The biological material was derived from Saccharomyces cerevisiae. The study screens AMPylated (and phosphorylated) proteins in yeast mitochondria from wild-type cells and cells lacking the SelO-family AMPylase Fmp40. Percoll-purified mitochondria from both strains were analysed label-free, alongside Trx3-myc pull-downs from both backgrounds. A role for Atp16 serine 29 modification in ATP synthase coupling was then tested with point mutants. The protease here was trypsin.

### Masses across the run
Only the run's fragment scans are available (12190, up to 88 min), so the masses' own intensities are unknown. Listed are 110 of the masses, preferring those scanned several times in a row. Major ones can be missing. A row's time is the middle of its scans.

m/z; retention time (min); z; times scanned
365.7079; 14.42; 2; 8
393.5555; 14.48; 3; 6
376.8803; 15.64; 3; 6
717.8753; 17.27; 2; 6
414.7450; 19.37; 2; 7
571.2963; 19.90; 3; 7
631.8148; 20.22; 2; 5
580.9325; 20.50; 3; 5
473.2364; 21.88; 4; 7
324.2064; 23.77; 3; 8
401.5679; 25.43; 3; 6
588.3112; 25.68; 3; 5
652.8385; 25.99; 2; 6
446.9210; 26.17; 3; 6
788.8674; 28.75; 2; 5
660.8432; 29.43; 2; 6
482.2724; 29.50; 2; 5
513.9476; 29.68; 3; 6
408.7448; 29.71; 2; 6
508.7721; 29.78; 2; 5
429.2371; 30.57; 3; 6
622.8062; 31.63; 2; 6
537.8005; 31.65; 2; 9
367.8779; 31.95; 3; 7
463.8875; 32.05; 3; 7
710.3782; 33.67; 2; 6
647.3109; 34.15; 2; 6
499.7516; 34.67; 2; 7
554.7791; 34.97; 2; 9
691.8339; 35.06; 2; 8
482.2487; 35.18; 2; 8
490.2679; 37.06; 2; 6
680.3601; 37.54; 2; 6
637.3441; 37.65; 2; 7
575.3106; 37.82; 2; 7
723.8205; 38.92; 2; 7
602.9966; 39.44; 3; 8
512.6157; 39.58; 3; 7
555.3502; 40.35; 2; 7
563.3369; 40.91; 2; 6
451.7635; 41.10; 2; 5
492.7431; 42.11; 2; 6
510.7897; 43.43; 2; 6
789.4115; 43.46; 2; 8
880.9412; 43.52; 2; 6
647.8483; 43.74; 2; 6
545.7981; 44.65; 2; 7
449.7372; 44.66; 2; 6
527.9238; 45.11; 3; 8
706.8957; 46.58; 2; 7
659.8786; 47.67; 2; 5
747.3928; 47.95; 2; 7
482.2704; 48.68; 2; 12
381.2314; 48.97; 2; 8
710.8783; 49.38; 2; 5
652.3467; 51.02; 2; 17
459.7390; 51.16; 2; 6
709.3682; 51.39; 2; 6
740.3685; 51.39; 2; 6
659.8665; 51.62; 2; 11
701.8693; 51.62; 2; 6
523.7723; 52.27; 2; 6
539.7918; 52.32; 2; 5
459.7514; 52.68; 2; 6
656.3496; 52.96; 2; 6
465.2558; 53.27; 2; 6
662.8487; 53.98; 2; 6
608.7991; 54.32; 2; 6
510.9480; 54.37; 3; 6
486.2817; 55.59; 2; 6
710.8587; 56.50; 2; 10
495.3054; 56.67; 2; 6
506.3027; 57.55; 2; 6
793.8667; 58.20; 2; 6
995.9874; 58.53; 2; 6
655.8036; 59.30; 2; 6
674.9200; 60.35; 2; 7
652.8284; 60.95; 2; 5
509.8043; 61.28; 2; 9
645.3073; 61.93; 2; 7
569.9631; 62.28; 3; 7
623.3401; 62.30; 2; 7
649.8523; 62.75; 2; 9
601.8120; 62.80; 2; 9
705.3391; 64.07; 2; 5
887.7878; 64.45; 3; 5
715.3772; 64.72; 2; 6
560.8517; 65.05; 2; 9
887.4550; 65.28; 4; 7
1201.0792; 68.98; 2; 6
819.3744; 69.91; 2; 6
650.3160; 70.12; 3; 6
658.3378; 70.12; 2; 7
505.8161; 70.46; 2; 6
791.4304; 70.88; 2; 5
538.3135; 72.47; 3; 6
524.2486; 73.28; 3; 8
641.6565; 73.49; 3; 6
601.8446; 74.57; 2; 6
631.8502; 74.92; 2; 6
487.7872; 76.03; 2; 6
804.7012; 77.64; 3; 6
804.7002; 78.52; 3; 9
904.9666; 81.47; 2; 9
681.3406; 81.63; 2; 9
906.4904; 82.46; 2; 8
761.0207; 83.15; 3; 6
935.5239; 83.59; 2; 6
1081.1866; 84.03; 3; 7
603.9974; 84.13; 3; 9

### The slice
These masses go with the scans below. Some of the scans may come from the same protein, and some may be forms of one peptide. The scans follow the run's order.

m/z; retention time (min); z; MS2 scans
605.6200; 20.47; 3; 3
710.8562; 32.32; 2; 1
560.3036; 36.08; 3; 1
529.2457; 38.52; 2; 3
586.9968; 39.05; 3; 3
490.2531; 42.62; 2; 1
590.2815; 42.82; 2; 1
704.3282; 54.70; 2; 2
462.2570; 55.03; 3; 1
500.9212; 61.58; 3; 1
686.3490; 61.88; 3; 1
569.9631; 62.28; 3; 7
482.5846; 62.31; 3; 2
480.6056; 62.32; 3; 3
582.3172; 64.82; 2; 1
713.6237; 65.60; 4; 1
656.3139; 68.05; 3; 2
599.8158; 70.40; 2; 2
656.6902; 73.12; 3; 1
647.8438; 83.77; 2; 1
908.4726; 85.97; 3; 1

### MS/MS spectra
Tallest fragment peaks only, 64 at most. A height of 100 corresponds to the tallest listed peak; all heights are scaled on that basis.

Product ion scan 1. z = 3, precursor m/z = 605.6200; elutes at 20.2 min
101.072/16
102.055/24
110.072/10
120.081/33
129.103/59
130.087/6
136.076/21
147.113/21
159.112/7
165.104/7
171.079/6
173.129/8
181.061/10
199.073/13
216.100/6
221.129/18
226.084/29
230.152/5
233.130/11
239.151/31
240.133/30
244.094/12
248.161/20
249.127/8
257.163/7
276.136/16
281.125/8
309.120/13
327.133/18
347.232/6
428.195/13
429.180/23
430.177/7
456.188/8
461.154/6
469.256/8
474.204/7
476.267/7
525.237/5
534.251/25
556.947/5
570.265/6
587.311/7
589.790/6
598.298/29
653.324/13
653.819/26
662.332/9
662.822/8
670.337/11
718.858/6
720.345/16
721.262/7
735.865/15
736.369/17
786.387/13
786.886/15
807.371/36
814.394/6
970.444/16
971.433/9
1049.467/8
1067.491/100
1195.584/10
Interpretation: ENTFQKPYSDEEVTK
ID confidence: 99%
Peak assignments: 1067.491 y9+; 129.103 y1-H2O+; 807.371 y7+; 120.081 immonium F; 226.084 b2-H2O+; 598.298 y10++; 653.819 y11-NH3++; 534.251 y9++; 102.055 a1+; 147.113 y1+; 136.076 immonium Y; 248.161 y2+; 221.129 int TF-CO; 327.133 b3-H2O+; 736.369 y12++ iso1; 101.072 immonium Q; 970.444 y8+; 276.136 int FQ; 720.345 y6+; 735.865 y12++; 786.886 y13++ iso1; 786.387 y13++; 653.324 y11-H2O++; 244.094 b2+; 1195.584 y10+; 662.332 y11++; 1049.467 y9-H2O+; 249.127 int TF; 257.163 int QK; 476.267 y4+; 587.311 y5-H2O+; 474.204 b4-H2O+; 130.087 y1-NH3+; 347.232 y3+; 589.790 y10-NH3++; 216.100 a2+; 461.154 int SDEE; 525.237 y9-H2O++; 230.152 y2-H2O+

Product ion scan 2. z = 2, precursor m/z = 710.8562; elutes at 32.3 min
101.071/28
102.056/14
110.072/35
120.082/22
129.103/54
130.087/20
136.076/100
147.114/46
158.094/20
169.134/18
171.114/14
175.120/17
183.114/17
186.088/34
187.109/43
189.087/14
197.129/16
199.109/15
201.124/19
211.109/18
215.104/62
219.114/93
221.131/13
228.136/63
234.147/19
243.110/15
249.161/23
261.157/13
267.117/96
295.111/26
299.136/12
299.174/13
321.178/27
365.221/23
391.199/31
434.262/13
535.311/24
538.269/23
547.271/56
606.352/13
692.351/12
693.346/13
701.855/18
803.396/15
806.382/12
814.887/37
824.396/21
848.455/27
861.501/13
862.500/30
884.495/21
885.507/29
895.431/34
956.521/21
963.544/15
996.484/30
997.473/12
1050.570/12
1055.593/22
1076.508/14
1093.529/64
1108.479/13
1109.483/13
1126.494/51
Interpretation: DVLPTANTNNFSK
ID confidence: 99%
Peak assignments: 1093.529 y10+; 215.104 b2+; 547.271 y10++; 129.103 y1-H2O+; 147.114 y1+; 187.109 a2+; 895.431 y8+; 996.484 y9+; 538.269 y10-H2O++; 120.082 immonium F; 824.396 y7+; 130.087 y1-NH3+; 234.147 y2+; 701.855 parent-H2O++; 1076.508 y10-NH3+; 806.382 y7-H2O+

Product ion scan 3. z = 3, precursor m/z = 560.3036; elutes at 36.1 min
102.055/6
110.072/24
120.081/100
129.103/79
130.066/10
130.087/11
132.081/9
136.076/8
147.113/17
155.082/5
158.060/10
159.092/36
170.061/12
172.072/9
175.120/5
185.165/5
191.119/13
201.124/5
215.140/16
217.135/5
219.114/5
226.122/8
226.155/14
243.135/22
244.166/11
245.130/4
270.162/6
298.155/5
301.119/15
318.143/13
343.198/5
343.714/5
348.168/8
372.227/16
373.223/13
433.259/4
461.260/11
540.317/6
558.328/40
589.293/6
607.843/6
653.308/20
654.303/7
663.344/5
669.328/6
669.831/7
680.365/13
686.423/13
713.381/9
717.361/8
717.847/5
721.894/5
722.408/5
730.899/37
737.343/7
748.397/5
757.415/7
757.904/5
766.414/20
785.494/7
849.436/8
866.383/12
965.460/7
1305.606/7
Interpretation: FATLRPQIYSEPTR
ID confidence: 90%
Peak assignments: 120.081 immonium F; 730.899 y12++; 766.414 y13++; 680.365 y11++; 191.119 a2+; 373.223 y3+; 136.076 immonium Y; 757.415 y13-H2O++; 589.293 y5+; 102.055 immonium E; 721.894 y12-H2O++; 757.904 y13-NH3++; 175.120 y1+; 219.114 b2+

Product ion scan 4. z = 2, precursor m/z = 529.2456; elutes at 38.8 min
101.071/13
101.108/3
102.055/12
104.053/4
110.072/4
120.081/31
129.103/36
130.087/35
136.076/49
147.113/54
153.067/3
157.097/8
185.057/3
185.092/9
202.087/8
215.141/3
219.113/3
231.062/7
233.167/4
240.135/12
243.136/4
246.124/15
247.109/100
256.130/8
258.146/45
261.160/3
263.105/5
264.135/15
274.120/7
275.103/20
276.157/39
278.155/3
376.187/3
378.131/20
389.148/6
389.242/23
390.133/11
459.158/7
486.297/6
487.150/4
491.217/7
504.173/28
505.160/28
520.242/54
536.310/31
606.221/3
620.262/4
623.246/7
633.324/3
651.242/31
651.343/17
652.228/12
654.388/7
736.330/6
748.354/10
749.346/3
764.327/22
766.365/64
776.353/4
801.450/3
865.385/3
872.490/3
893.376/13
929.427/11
Interpretation: QYDDFLEK
ID confidence: 99%
Peak assignments: 766.365 y6+; 520.242 parent-H2O++; 147.113 y1+; 136.076 immonium Y; 258.146 y2-H2O+; 276.157 y2+; 129.103 y1-H2O+; 130.087 y1-NH3+; 536.310 y4+; 120.081 immonium F; 651.242 b5-H2O+; 504.173 b4-H2O+; 505.160 b4-NH3+; 389.242 y3+; 764.327 b6-H2O+; 275.103 b2-NH3+; 378.131 int DDF; 651.343 y5+; 264.135 a2+; 101.071 a1+; 893.376 b7-H2O+; 102.055 immonium E; 652.228 b5-NH3+; 390.133 b3-NH3+; 929.427 y7+; 748.354 y6-H2O+; 231.062 int DD; 274.120 b2-H2O+; 491.217 int DDFL; 389.148 b3-H2O+; 263.105 int DF; 243.136 int LE; 233.167 int FL-CO; 261.160 int FL; 749.346 y6-NH3+; 376.187 int DFL; 215.141 int LE-CO; 101.108 immonium K; 633.324 y5-H2O+

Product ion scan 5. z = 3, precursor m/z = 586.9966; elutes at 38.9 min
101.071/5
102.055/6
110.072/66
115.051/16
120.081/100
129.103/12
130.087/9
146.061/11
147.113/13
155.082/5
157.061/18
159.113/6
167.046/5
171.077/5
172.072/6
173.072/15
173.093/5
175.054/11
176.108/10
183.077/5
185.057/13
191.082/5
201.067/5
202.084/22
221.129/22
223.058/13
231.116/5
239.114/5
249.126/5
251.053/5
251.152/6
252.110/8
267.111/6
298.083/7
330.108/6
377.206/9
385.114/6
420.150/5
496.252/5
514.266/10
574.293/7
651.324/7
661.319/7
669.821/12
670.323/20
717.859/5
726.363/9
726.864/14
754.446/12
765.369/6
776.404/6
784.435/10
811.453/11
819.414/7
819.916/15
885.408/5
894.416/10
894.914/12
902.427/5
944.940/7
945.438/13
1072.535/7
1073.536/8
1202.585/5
Interpretation: HNPRPIIFPLSNPTR
ID confidence: 90%
Peak assignments: 120.081 immonium F; 110.072 immonium H; 754.446 y13++; 784.435 y7+; 252.110 b2+; 574.293 y5+

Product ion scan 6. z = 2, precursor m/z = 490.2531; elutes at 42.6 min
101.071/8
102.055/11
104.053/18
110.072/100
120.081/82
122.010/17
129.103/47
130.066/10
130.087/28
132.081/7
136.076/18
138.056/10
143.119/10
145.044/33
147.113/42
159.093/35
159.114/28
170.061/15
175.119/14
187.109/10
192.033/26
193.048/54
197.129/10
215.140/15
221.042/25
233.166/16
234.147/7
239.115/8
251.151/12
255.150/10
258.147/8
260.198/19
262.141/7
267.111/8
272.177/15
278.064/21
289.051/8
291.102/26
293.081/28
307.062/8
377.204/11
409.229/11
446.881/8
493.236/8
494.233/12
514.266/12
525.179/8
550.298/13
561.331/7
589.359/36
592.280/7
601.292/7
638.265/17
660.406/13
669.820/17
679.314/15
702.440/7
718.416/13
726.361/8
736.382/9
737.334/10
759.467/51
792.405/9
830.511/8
Interpretation: C[Methylthio]AGLVTELK
ID confidence: 99%
Peak assignments: 193.048 a2+; 759.467 y7+; 129.103 y1-H2O+; 147.113 y1+; 589.359 y5+; 130.087 y1-NH3+; 221.042 b2+; 278.064 b3+; 260.198 y2+; 122.010 a1+; 102.055 immonium E; 702.440 y6+

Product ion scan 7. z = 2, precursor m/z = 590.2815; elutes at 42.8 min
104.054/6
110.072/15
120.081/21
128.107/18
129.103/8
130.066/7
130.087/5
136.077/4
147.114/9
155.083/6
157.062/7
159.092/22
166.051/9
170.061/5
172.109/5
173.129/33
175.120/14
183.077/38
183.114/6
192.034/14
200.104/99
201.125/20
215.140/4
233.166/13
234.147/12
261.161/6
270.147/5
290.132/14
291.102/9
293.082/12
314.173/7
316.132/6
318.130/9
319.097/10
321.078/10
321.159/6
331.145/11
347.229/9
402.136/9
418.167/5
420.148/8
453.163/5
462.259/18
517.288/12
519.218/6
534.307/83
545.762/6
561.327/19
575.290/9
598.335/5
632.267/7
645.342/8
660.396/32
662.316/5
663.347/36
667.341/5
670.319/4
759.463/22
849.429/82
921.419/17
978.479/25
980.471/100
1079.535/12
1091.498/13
Interpretation: AQMWEPVYR
ID confidence: 90%
Peak assignments: 980.471 y7+; 200.104 b2+; 534.307 y4+; 849.429 y6+; 183.077 b2-NH3+; 663.347 y5+; 159.092 immonium W; 290.132 int MW-CO; 175.120 y1+; 1091.498 y8-NH3+; 331.145 b3+; 318.130 int MW; 645.342 y5-H2O+; 104.054 immonium M; 321.159 y2-NH3+; 545.762 y8-H2O++; 316.132 int WE; 172.109 a2+; 136.077 immonium Y

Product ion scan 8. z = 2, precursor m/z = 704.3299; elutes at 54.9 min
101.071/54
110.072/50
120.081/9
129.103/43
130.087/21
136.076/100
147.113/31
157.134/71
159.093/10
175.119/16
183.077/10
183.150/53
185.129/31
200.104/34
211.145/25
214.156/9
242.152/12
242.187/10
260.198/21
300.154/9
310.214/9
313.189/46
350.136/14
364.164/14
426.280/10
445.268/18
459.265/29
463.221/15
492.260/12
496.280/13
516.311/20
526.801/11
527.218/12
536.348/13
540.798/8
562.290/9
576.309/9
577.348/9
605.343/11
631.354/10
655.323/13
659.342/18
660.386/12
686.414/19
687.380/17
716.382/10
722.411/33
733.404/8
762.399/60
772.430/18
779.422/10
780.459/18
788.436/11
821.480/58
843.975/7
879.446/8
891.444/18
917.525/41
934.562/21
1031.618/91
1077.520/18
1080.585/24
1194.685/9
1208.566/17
Against scan 7, the neutral mass is about 228.10 Da heavier. The peaks in common include scan 7's b2+. Shifted by that mass: scan 7's y4+ to 762.399 (y6+ here), y5+ to 891.444 (y7+ here), y6+ to 1077.520 (y8+ here), y7+ to 1208.566 (y9+ here).
Interpretation: AQMWEPVYRPM
ID confidence: 70%
Peak assignments: 136.076 immonium Y; 762.399 y6+; 101.071 immonium Q; 200.104 b2+; 891.444 y7+; 1077.520 y8+; 1208.566 y9+; 159.093 immonium W; 183.077 b2-NH3+

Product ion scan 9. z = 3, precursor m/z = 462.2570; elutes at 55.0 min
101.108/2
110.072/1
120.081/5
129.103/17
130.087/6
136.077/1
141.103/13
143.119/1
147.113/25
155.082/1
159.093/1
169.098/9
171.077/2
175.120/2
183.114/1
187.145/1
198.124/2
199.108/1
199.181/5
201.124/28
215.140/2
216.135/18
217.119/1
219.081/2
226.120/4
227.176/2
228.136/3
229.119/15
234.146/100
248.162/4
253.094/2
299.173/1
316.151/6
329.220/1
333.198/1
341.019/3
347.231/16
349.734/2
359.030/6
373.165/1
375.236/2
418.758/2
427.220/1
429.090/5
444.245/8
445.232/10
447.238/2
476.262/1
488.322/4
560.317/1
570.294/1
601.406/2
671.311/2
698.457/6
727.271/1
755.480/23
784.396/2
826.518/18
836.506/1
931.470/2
Interpretation: LILNFLQDHGSK
ID confidence: 99%
Peak assignments: 234.146 y2+; 147.113 y1+; 216.135 y2-H2O+; 129.103 y1-H2O+; 130.087 y1-NH3+; 199.181 a2+; 120.081 immonium F; 228.136 int LN; 784.396 y7+; 253.094 int DH; 931.470 y8+; 227.176 b2+; 101.108 immonium K; 671.311 y6+; 110.072 immonium H; 217.119 y2-NH3+

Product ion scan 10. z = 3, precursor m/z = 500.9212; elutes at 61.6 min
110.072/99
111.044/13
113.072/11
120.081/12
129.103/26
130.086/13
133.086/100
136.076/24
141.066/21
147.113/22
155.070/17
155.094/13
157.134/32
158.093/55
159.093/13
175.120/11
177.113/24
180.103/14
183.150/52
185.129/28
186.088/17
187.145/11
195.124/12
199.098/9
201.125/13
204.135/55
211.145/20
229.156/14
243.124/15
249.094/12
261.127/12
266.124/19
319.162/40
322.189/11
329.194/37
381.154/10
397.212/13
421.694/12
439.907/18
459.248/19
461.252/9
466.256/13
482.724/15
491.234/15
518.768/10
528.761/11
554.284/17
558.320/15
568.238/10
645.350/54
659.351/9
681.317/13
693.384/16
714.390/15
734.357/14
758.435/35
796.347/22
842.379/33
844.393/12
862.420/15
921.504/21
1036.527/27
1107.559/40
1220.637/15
Interpretation: LALM[Oxidation]TLC[Methylthio]GGIHPGR
ID confidence: 99%
Peak assignments: 110.072 immonium H; 158.093 y1-NH3+; 329.194 y3+; 842.379 y8+; 157.134 a2+; 185.129 b2+; 693.384 y7+; 466.256 y4+; 421.694 y8++; 528.761 y10++; 175.120 y1+

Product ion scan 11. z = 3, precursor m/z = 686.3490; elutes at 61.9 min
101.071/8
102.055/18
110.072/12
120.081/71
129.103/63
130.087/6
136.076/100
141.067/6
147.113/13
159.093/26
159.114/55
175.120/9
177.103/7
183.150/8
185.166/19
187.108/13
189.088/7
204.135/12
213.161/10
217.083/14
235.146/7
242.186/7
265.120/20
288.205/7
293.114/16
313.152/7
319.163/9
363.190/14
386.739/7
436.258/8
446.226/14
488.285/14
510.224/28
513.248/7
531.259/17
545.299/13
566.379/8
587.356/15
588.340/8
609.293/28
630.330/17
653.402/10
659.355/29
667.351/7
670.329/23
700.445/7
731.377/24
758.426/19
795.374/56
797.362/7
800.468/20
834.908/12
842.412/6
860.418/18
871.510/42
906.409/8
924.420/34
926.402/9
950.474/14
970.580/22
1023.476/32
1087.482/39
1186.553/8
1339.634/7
Interpretation: VLKPGGTFAVYEWVM[Oxidation]TDK
ID confidence: 99%
Peak assignments: 136.076 immonium Y; 120.081 immonium F; 129.103 y1-H2O+; 795.374 y6+; 871.510 b9+; 1087.482 y8+; 924.420 y7+; 609.293 y5+; 510.224 y4+; 159.093 immonium W; 731.377 y6-CH4SO+; 970.580 b10+; 800.468 b8+; 265.120 int YE-CO; 185.166 a2+; 860.418 y7-CH4SO+; 102.055 immonium E; 531.259 int PGGTFA; 293.114 int YE; 363.190 y3+; 217.083 int TD; 446.226 y4-CH4SO+; 147.113 y1+; 545.299 y5-CH4SO+; 653.402 b7+; 213.161 b2+; 436.258 b9++; 1186.553 y9+; 906.409 y7-H2O+; 189.088 int TD-CO; 242.186 int LK; 313.152 int PGGT; 130.087 y1-NH3+

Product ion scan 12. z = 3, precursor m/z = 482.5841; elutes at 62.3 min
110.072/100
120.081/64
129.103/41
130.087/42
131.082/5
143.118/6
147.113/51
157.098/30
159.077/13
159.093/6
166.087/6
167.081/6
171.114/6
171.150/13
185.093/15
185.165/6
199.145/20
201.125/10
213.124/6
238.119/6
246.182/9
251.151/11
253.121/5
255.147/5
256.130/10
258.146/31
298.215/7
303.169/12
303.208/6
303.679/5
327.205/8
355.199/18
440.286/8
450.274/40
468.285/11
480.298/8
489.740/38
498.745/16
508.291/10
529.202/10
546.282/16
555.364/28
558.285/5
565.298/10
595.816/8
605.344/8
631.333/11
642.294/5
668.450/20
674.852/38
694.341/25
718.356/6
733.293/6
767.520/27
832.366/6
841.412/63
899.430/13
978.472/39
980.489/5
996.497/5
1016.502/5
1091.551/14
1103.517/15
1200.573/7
Interpretation: PSAVLHFEDFGVK
ID confidence: 99%
Peak assignments: 110.072 immonium H; 120.081 immonium F; 841.412 y7+; 147.113 y1+; 130.087 y1-NH3+; 129.103 y1-H2O+; 450.274 y4+; 978.472 y8+; 489.740 y8++; 674.852 y12++; 258.146 int SAV; 157.098 a2+; 694.341 y6+; 355.199 b4+; 498.745 b9++; 546.282 y9++; 185.093 b2+; 1091.551 y9+; 159.077 int SA; 631.333 y11++; 251.151 int LH; 468.285 b5+; 256.130 b3+; 565.298 y5+; 246.182 y2+; 327.205 a4+; 595.816 y10++; 440.286 a5+; 605.344 b6+; 1200.573 b11+; 238.119 b3-H2O+; 171.114 int AV; 143.118 int AV-CO; 167.081 b2-H2O+; 131.082 int SA-CO

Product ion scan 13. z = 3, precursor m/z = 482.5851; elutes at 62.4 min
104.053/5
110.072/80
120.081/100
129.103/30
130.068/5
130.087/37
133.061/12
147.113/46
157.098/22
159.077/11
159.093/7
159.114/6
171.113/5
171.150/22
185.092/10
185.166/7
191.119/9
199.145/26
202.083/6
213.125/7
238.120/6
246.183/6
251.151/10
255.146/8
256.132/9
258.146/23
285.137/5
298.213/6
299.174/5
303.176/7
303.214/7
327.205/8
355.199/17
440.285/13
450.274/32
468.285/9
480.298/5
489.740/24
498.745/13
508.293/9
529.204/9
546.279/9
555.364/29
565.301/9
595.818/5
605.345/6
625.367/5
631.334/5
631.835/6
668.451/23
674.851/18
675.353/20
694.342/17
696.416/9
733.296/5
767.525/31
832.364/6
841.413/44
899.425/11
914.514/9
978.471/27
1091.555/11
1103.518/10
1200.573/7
Same precursor as scan 12 and at about the same time. Recurring here: scan 12's y7+, y8+, y8++, y9+, y9++, y10++, y11++ and y12++.
Interpretation: PSAVLHFEDFGVK
ID confidence: 99%
Peak assignments: 120.081 immonium F; 110.072 immonium H; 147.113 y1+; 841.413 y7+; 130.087 y1-NH3+; 450.274 y4+; 129.103 y1-H2O+; 978.471 y8+; 489.740 y8++; 258.146 int SAV; 157.098 a2+; 675.353 y12++ iso1; 674.851 y12++; 694.342 y6+; 355.199 b4+; 498.745 b9++; 159.077 int SA; 1091.555 y9+; 185.092 b2+; 251.151 int LH; 529.204 int HFED; 546.279 y9++; 256.132 b3+; 468.285 b5+; 565.301 y5+; 327.205 a4+; 303.176 b6++; 1200.573 b11+; 246.183 y2+; 605.345 b6+; 631.835 y11++ iso1; 238.120 b3-H2O+; 595.818 y10++; 285.137 int HF; 631.334 y11++; 171.113 int AV

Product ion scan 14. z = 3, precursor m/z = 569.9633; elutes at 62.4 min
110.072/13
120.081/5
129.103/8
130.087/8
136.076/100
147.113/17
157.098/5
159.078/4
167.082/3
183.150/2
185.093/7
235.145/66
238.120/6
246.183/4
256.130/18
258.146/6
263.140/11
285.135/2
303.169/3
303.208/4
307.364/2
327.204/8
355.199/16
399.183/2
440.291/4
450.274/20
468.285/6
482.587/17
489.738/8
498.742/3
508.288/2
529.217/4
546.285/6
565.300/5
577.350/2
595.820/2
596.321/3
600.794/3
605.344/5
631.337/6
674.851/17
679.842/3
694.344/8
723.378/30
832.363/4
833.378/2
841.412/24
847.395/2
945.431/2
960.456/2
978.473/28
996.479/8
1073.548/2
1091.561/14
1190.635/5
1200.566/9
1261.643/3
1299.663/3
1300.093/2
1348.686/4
Relative to scan 13, this peptide measures about 262.13 Da heavier. Shared peaks include scan 13's y7+, y8+, y8++, y9+, y9++, y10++, y11++ and y12++.
Interpretation: VYPSAVLHFEDFGVK
ID confidence: 99%
Peak assignments: 136.076 immonium Y; 235.145 a2+; 723.378 y13++; 978.473 y8+; 841.412 y7+; 450.274 y4+; 256.130 int PSA; 147.113 y1+; 482.587 y13+++; 674.851 y12++; 355.199 int PSAV; 1091.561 y9+; 110.072 immonium H; 263.140 b2+; 694.344 y6+; 130.087 y1-NH3+; 489.738 y8++; 129.103 y1-H2O+; 185.093 int PS; 238.120 int PSA-H2O; 468.285 int PSAVL; 258.146 int SAV; 631.337 y11++; 546.285 y9++; 157.098 int GV; 120.081 immonium F; 565.300 y5+; 605.344 int PSAVLH; 1190.635 y10+; 159.078 int SA; 246.183 y2+; 303.208 y3+; 1348.686 y12+; 167.082 int PS-H2O; 960.456 y8-H2O+; 285.135 int HF; 1073.548 y9-H2O+; 595.820 y10++

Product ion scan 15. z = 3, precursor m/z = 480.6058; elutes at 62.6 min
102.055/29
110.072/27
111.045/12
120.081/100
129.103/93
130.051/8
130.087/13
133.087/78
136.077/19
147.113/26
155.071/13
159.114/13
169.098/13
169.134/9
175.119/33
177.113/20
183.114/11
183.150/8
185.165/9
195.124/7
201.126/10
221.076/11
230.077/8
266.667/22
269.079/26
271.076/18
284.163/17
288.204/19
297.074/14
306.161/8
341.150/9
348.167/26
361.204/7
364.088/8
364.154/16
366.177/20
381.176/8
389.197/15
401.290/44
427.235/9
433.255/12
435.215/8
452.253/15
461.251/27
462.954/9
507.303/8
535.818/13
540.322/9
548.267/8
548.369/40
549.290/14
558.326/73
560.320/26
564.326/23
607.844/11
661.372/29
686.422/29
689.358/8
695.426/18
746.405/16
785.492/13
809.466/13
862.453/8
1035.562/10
Interpretation: IKYPENFFLLR
ID confidence: 65%
Lower-ranked matches: IKYPENFFILR - 35%
The sequence fits with Ile and with Leu.
Peak assignments (top candidate): 120.081 immonium F; 401.290 y3+; 175.119 y1+; 102.055 immonium E; 461.251 y7-NH3++; 288.204 y2+; 136.077 immonium Y; 695.426 y5+; 809.466 y6+; 1035.562 y8+

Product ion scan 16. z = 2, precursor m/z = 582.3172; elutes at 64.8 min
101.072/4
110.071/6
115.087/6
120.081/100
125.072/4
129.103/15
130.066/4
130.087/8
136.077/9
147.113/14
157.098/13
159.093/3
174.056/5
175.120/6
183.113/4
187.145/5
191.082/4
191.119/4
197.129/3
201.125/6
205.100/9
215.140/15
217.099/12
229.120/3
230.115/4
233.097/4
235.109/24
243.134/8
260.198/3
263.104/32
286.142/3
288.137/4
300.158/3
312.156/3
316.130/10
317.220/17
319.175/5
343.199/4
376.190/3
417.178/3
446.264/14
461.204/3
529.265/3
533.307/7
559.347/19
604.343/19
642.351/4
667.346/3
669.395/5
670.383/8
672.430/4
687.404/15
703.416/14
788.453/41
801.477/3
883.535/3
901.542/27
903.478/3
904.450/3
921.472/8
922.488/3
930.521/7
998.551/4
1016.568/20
Interpretation: FDLTQLEGIK
ID confidence: 99%
Peak assignments: 120.081 immonium F; 788.453 y7+; 263.104 b2+; 901.542 y8+; 235.109 a2+; 1016.568 y9+; 559.347 y5+; 317.220 y3+; 129.103 y1-H2O+; 215.140 int LT; 687.404 y6+; 147.113 y1+; 446.264 y4+; 130.087 y1-NH3+; 670.383 y6-NH3+; 243.134 int LE; 201.125 int DL-CO; 669.395 y6-H2O+; 187.145 int LT-CO; 230.115 int TQ; 101.072 immonium Q; 343.199 int LTQ; 998.551 y9-H2O+; 260.198 y2+; 904.450 b8+; 376.190 b3+; 197.129 int LT-H2O; 229.120 int DL; 883.535 y8-H2O+; 300.158 int LEG

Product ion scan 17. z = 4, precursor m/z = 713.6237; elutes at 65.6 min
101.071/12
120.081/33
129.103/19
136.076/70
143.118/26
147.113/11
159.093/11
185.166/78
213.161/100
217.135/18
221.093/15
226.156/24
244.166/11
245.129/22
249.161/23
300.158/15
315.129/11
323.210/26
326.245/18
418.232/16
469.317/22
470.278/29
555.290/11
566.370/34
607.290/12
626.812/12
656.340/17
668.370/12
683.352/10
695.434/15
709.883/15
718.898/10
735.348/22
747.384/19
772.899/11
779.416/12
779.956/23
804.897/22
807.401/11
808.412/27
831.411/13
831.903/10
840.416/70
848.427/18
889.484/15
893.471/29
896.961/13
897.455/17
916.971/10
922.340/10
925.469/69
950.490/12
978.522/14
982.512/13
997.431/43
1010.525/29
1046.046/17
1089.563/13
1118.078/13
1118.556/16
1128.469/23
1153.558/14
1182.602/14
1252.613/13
Interpretation: VLIYGAGSAGLGIADQIVNHM[Oxidation]VTHGVDK
ID confidence: 99%
Peak assignments: 213.161 b2+; 185.166 a2+; 840.416 y15++; 136.076 immonium Y; 925.469 y17++; 1010.525 y19++; 893.471 y17-CH4SO++; 808.412 y15-CH4SO++; 804.897 y14++; 129.103 y1-H2O+; 747.384 y13++; 326.245 b3+; 1046.046 y20++; 656.340 y6+; 418.232 y4+; 221.093 int YG; 889.484 b10+; 978.522 y19-CH4SO++; 1153.558 y10+; 1089.563 y21++; 1118.078 y22++; 896.961 y16++; 1252.613 y11+; 831.411 y15-H2O++; 626.812 y11++; 101.071 immonium Q; 315.129 int ADQ; 147.113 y1+; 555.290 y5+; 772.899 y14-CH4SO++; 831.903 y15-NH3++; 683.352 y12++
Another precursor seems to contribute: ADIMC[Methylthio]LQEMTAR [z=2] - 300.158 b3+; 607.290 y5+; 735.348 y6+; 997.431 y8+; 1128.469 y9+

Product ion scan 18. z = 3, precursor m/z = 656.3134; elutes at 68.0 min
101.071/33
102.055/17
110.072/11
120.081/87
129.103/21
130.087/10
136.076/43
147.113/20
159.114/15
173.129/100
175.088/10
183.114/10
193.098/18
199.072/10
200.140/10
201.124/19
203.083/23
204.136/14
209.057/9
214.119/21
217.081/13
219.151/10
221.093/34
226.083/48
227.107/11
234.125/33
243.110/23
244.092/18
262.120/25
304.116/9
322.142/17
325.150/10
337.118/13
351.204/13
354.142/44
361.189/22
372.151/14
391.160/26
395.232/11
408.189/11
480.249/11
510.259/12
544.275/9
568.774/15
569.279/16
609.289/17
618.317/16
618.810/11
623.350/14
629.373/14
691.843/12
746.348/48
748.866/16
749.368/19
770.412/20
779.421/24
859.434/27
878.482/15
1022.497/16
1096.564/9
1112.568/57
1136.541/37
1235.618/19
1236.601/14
Interpretation: ENQVNFVNYIHEEFGK
ID confidence: 99%
Peak assignments: 120.081 immonium F; 746.348 y6+; 226.083 b2-H2O+; 354.142 b3-H2O+; 136.076 immonium Y; 1136.541 y9+; 234.125 int NF-CO; 101.071 immonium Q; 859.434 y7+; 262.120 int NF; 243.110 int NQ; 361.189 int VNF; 214.119 int VN; 129.103 y1-H2O+; 147.113 y1+; 1235.618 y10+; 749.368 y12++ iso1; 244.092 b2+; 102.055 a1+; 609.289 y5+; 748.866 y12++; 1022.497 y8+; 569.279 y9++ iso1; 568.774 y9++; 372.151 b3+; 204.136 y2+; 351.204 y3+; 691.843 y11++; 110.072 immonium H; 480.249 y4+; 130.087 y1-NH3+

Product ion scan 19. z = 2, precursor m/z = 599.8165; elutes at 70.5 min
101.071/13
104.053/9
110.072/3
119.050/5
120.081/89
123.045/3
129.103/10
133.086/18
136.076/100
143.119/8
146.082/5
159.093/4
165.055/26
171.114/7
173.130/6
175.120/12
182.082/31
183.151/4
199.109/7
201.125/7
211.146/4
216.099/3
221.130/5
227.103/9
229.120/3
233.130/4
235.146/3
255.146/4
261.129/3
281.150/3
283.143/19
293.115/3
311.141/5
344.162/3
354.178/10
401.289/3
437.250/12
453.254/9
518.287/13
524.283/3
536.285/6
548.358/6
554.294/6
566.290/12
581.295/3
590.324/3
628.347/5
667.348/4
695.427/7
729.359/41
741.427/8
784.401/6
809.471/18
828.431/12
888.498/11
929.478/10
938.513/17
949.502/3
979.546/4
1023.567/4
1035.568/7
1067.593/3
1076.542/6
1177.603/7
Interpretation: YPENFFLLR
ID confidence: 65%
Lower-ranked matches: YPENFFILR - 35%
The sequence fits with Ile and with Leu.
Peak assignments (top candidate): 136.076 immonium Y; 120.081 immonium F; 809.471 y6+; 938.513 y7+; 518.287 y8++; 175.120 y1+; 1035.568 y8+; 695.427 y5+; 548.358 y4+; 233.130 a2+; 401.289 y3+
Another precursor seems to contribute: VAPGQAVTFTVYEYVR [z=3] - 171.114 b2+; 437.250 y3+; 524.283 b6+; 729.359 y5+; 828.431 y6+; 929.478 y7+; 1076.542 y8+

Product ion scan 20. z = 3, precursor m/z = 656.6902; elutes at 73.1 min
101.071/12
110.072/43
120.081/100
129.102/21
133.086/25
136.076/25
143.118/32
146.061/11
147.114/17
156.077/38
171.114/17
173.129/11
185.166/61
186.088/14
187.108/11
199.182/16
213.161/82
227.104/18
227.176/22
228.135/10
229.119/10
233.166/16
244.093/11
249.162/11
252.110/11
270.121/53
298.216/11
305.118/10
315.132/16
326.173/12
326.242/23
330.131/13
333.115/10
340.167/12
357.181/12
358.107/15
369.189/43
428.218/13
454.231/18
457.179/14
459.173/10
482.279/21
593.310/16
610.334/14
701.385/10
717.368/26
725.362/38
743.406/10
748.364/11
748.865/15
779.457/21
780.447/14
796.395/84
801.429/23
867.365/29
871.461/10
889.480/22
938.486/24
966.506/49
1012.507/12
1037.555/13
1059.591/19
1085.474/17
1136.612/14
Compared with scan 17, this peptide measures about 883.42 Da lighter. Shared peaks include that scan's b2+, b3+ and b10+. Moved by the same mass: scan 17's y11+ to 369.189 (y3+ here).
Interpretation: VLIYGAGSAGLGIADQIVNH
ID confidence: 99%
Peak assignments: 796.395 y7+; 213.161 b2+; 185.166 a2+; 270.121 y2+; 966.506 y9+; 110.072 immonium H; 369.189 y3+; 156.077 y1+; 725.362 y6+; 143.118 int GL-CO; 136.076 immonium Y; 326.242 b3+; 227.176 int LI; 889.480 b10+; 482.279 y4+; 1059.591 b12+; 171.114 int GL; 199.182 int LI-CO; 315.132 int ADQ; 593.310 y5-NH3+; 610.334 y5+; 1136.612 y11+; 186.088 int GAG; 428.218 int IADQ; 101.071 immonium Q; 357.181 int DQI; 252.110 y2-H2O+; 244.093 int DQ; 228.135 int GLG; 743.406 b8-H2O+

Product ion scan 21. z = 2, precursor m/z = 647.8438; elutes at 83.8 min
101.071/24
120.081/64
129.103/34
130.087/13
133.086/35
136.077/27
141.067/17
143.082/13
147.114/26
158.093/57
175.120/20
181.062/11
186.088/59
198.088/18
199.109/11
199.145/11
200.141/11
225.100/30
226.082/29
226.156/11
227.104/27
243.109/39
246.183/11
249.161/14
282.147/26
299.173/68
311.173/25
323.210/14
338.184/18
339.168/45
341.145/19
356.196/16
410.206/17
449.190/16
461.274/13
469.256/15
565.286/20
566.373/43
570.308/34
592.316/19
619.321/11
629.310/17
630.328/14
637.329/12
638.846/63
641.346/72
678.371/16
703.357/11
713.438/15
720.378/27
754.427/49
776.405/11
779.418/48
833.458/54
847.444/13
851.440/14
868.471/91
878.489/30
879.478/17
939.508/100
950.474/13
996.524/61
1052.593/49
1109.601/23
Interpretation: QNLANLATFFR
ID confidence: 90%
Peak assignments: 939.508 y8+; 868.471 y7+; 641.346 y5+; 299.173 int NLA; 120.081 immonium F; 638.846 parent-H2O++; 186.088 int AN; 158.093 y1-NH3+; 1052.593 y9+; 754.427 y6+; 339.168 b3-NH3+; 243.109 b2+; 570.308 y4+; 225.100 b2-H2O+; 226.082 b2-NH3+; 101.071 a1+; 175.120 y1+; 338.184 b3-H2O+; 410.206 b4-NH3+; 356.196 b3+; 469.256 y3+; 851.440 y7-NH3+; 637.329 b6-NH3+

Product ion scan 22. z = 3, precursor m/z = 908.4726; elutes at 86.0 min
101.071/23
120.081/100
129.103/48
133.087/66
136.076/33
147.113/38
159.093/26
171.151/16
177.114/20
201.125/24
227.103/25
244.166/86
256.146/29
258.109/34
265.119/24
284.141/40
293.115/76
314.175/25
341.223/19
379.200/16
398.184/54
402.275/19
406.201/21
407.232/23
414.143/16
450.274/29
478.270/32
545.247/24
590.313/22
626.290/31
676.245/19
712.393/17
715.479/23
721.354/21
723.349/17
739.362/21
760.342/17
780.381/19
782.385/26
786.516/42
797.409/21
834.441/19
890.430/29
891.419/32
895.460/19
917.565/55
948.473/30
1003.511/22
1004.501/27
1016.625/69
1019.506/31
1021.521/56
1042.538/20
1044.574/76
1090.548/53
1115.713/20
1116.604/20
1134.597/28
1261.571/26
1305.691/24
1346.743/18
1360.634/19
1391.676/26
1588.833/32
Interpretation: YELPSFNDDIQGTGAVVMASLIAALK
ID confidence: 90%
Peak assignments: 120.081 immonium F; 293.115 b2+; 1016.625 y10+; 917.565 y9+; 129.103 y1-H2O+; 786.516 y8+; 147.113 y1+; 136.076 immonium Y; 450.274 y9-H2O++; 265.119 a2+; 715.479 y7+; 101.071 immonium Q; 406.201 b3+; 402.275 y4+

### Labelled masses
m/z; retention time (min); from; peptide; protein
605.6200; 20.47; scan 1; ENTFQKPYSDEEVTK; MAE1
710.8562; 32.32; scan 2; DVLPTANTNNFSK; DEG1
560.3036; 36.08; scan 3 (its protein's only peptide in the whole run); FATLRPQIYSEPTR; AXL1 (rests on one peptide)
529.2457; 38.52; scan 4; QYDDFLEK; MAE1
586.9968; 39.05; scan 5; HNPRPIIFPLSNPTR; MAE1
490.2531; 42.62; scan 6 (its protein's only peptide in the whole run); C[Methylthio]AGLVTELK; MRP10 (rests on one peptide)
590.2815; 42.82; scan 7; AQMWEPVYR; MAE1
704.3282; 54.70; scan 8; AQMWEPVYRPM (uncertain); MAE1, if the peptide is right
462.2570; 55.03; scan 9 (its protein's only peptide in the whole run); LILNFLQDHGSK; VAM6 (rests on one peptide)
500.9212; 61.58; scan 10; LALM[Oxidation]TLC[Methylthio]GGIHPGR; MAE1
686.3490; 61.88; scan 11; VLKPGGTFAVYEWVM[Oxidation]TDK; ERG6
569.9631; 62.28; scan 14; VYPSAVLHFEDFGVK; MAE1
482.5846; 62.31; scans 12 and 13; PSAVLHFEDFGVK; MAE1
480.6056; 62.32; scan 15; IKYPENFFLLR (I or L uncertain); PPZ1 (or a close relative)
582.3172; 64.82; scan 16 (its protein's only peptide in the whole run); FDLTQLEGIK; MSS1 (rests on one peptide)
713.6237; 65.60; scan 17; VLIYGAGSAGLGIADQIVNHM[Oxidation]VTHGVDK; MAE1
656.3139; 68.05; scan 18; ENQVNFVNYIHEEFGK; SDH6
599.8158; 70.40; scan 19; YPENFFLLR (I or L uncertain); PPZ1 (or a close relative)
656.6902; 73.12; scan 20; VLIYGAGSAGLGIADQIVNH; MAE1
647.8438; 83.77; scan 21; QNLANLATFFR; ERG6
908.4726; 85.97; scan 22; YELPSFNDDIQGTGAVVMASLIAALK; MAE1

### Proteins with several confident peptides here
- Scans 1, 4, 5, 7, 10, 12, 13, 14, 17, 20 and 22: 10 peptides of NAD-dependent malic enzyme, mitochondrial (MAE1, P36013). These scans cover residues 53-67, 260-273, 306-313, 321-335, 346-371, 382-409, 488-502 and 645-653 of its 669 residues. Scan 8 may belong here too.
- Scans 11 and 21: 2 peptides of Sterol 24-C-methyltransferase ERG6 (ERG6, P25087). These scans cover residues 213-230 and 298-308 of its 383 residues.
- Scans 15 and 19: 2 peptides of Serine/threonine-protein phosphatase PP-Z1 (PPZ1, P26570). These scans cover residues 467-477 of its 692 residues. Each could also come from a close relative.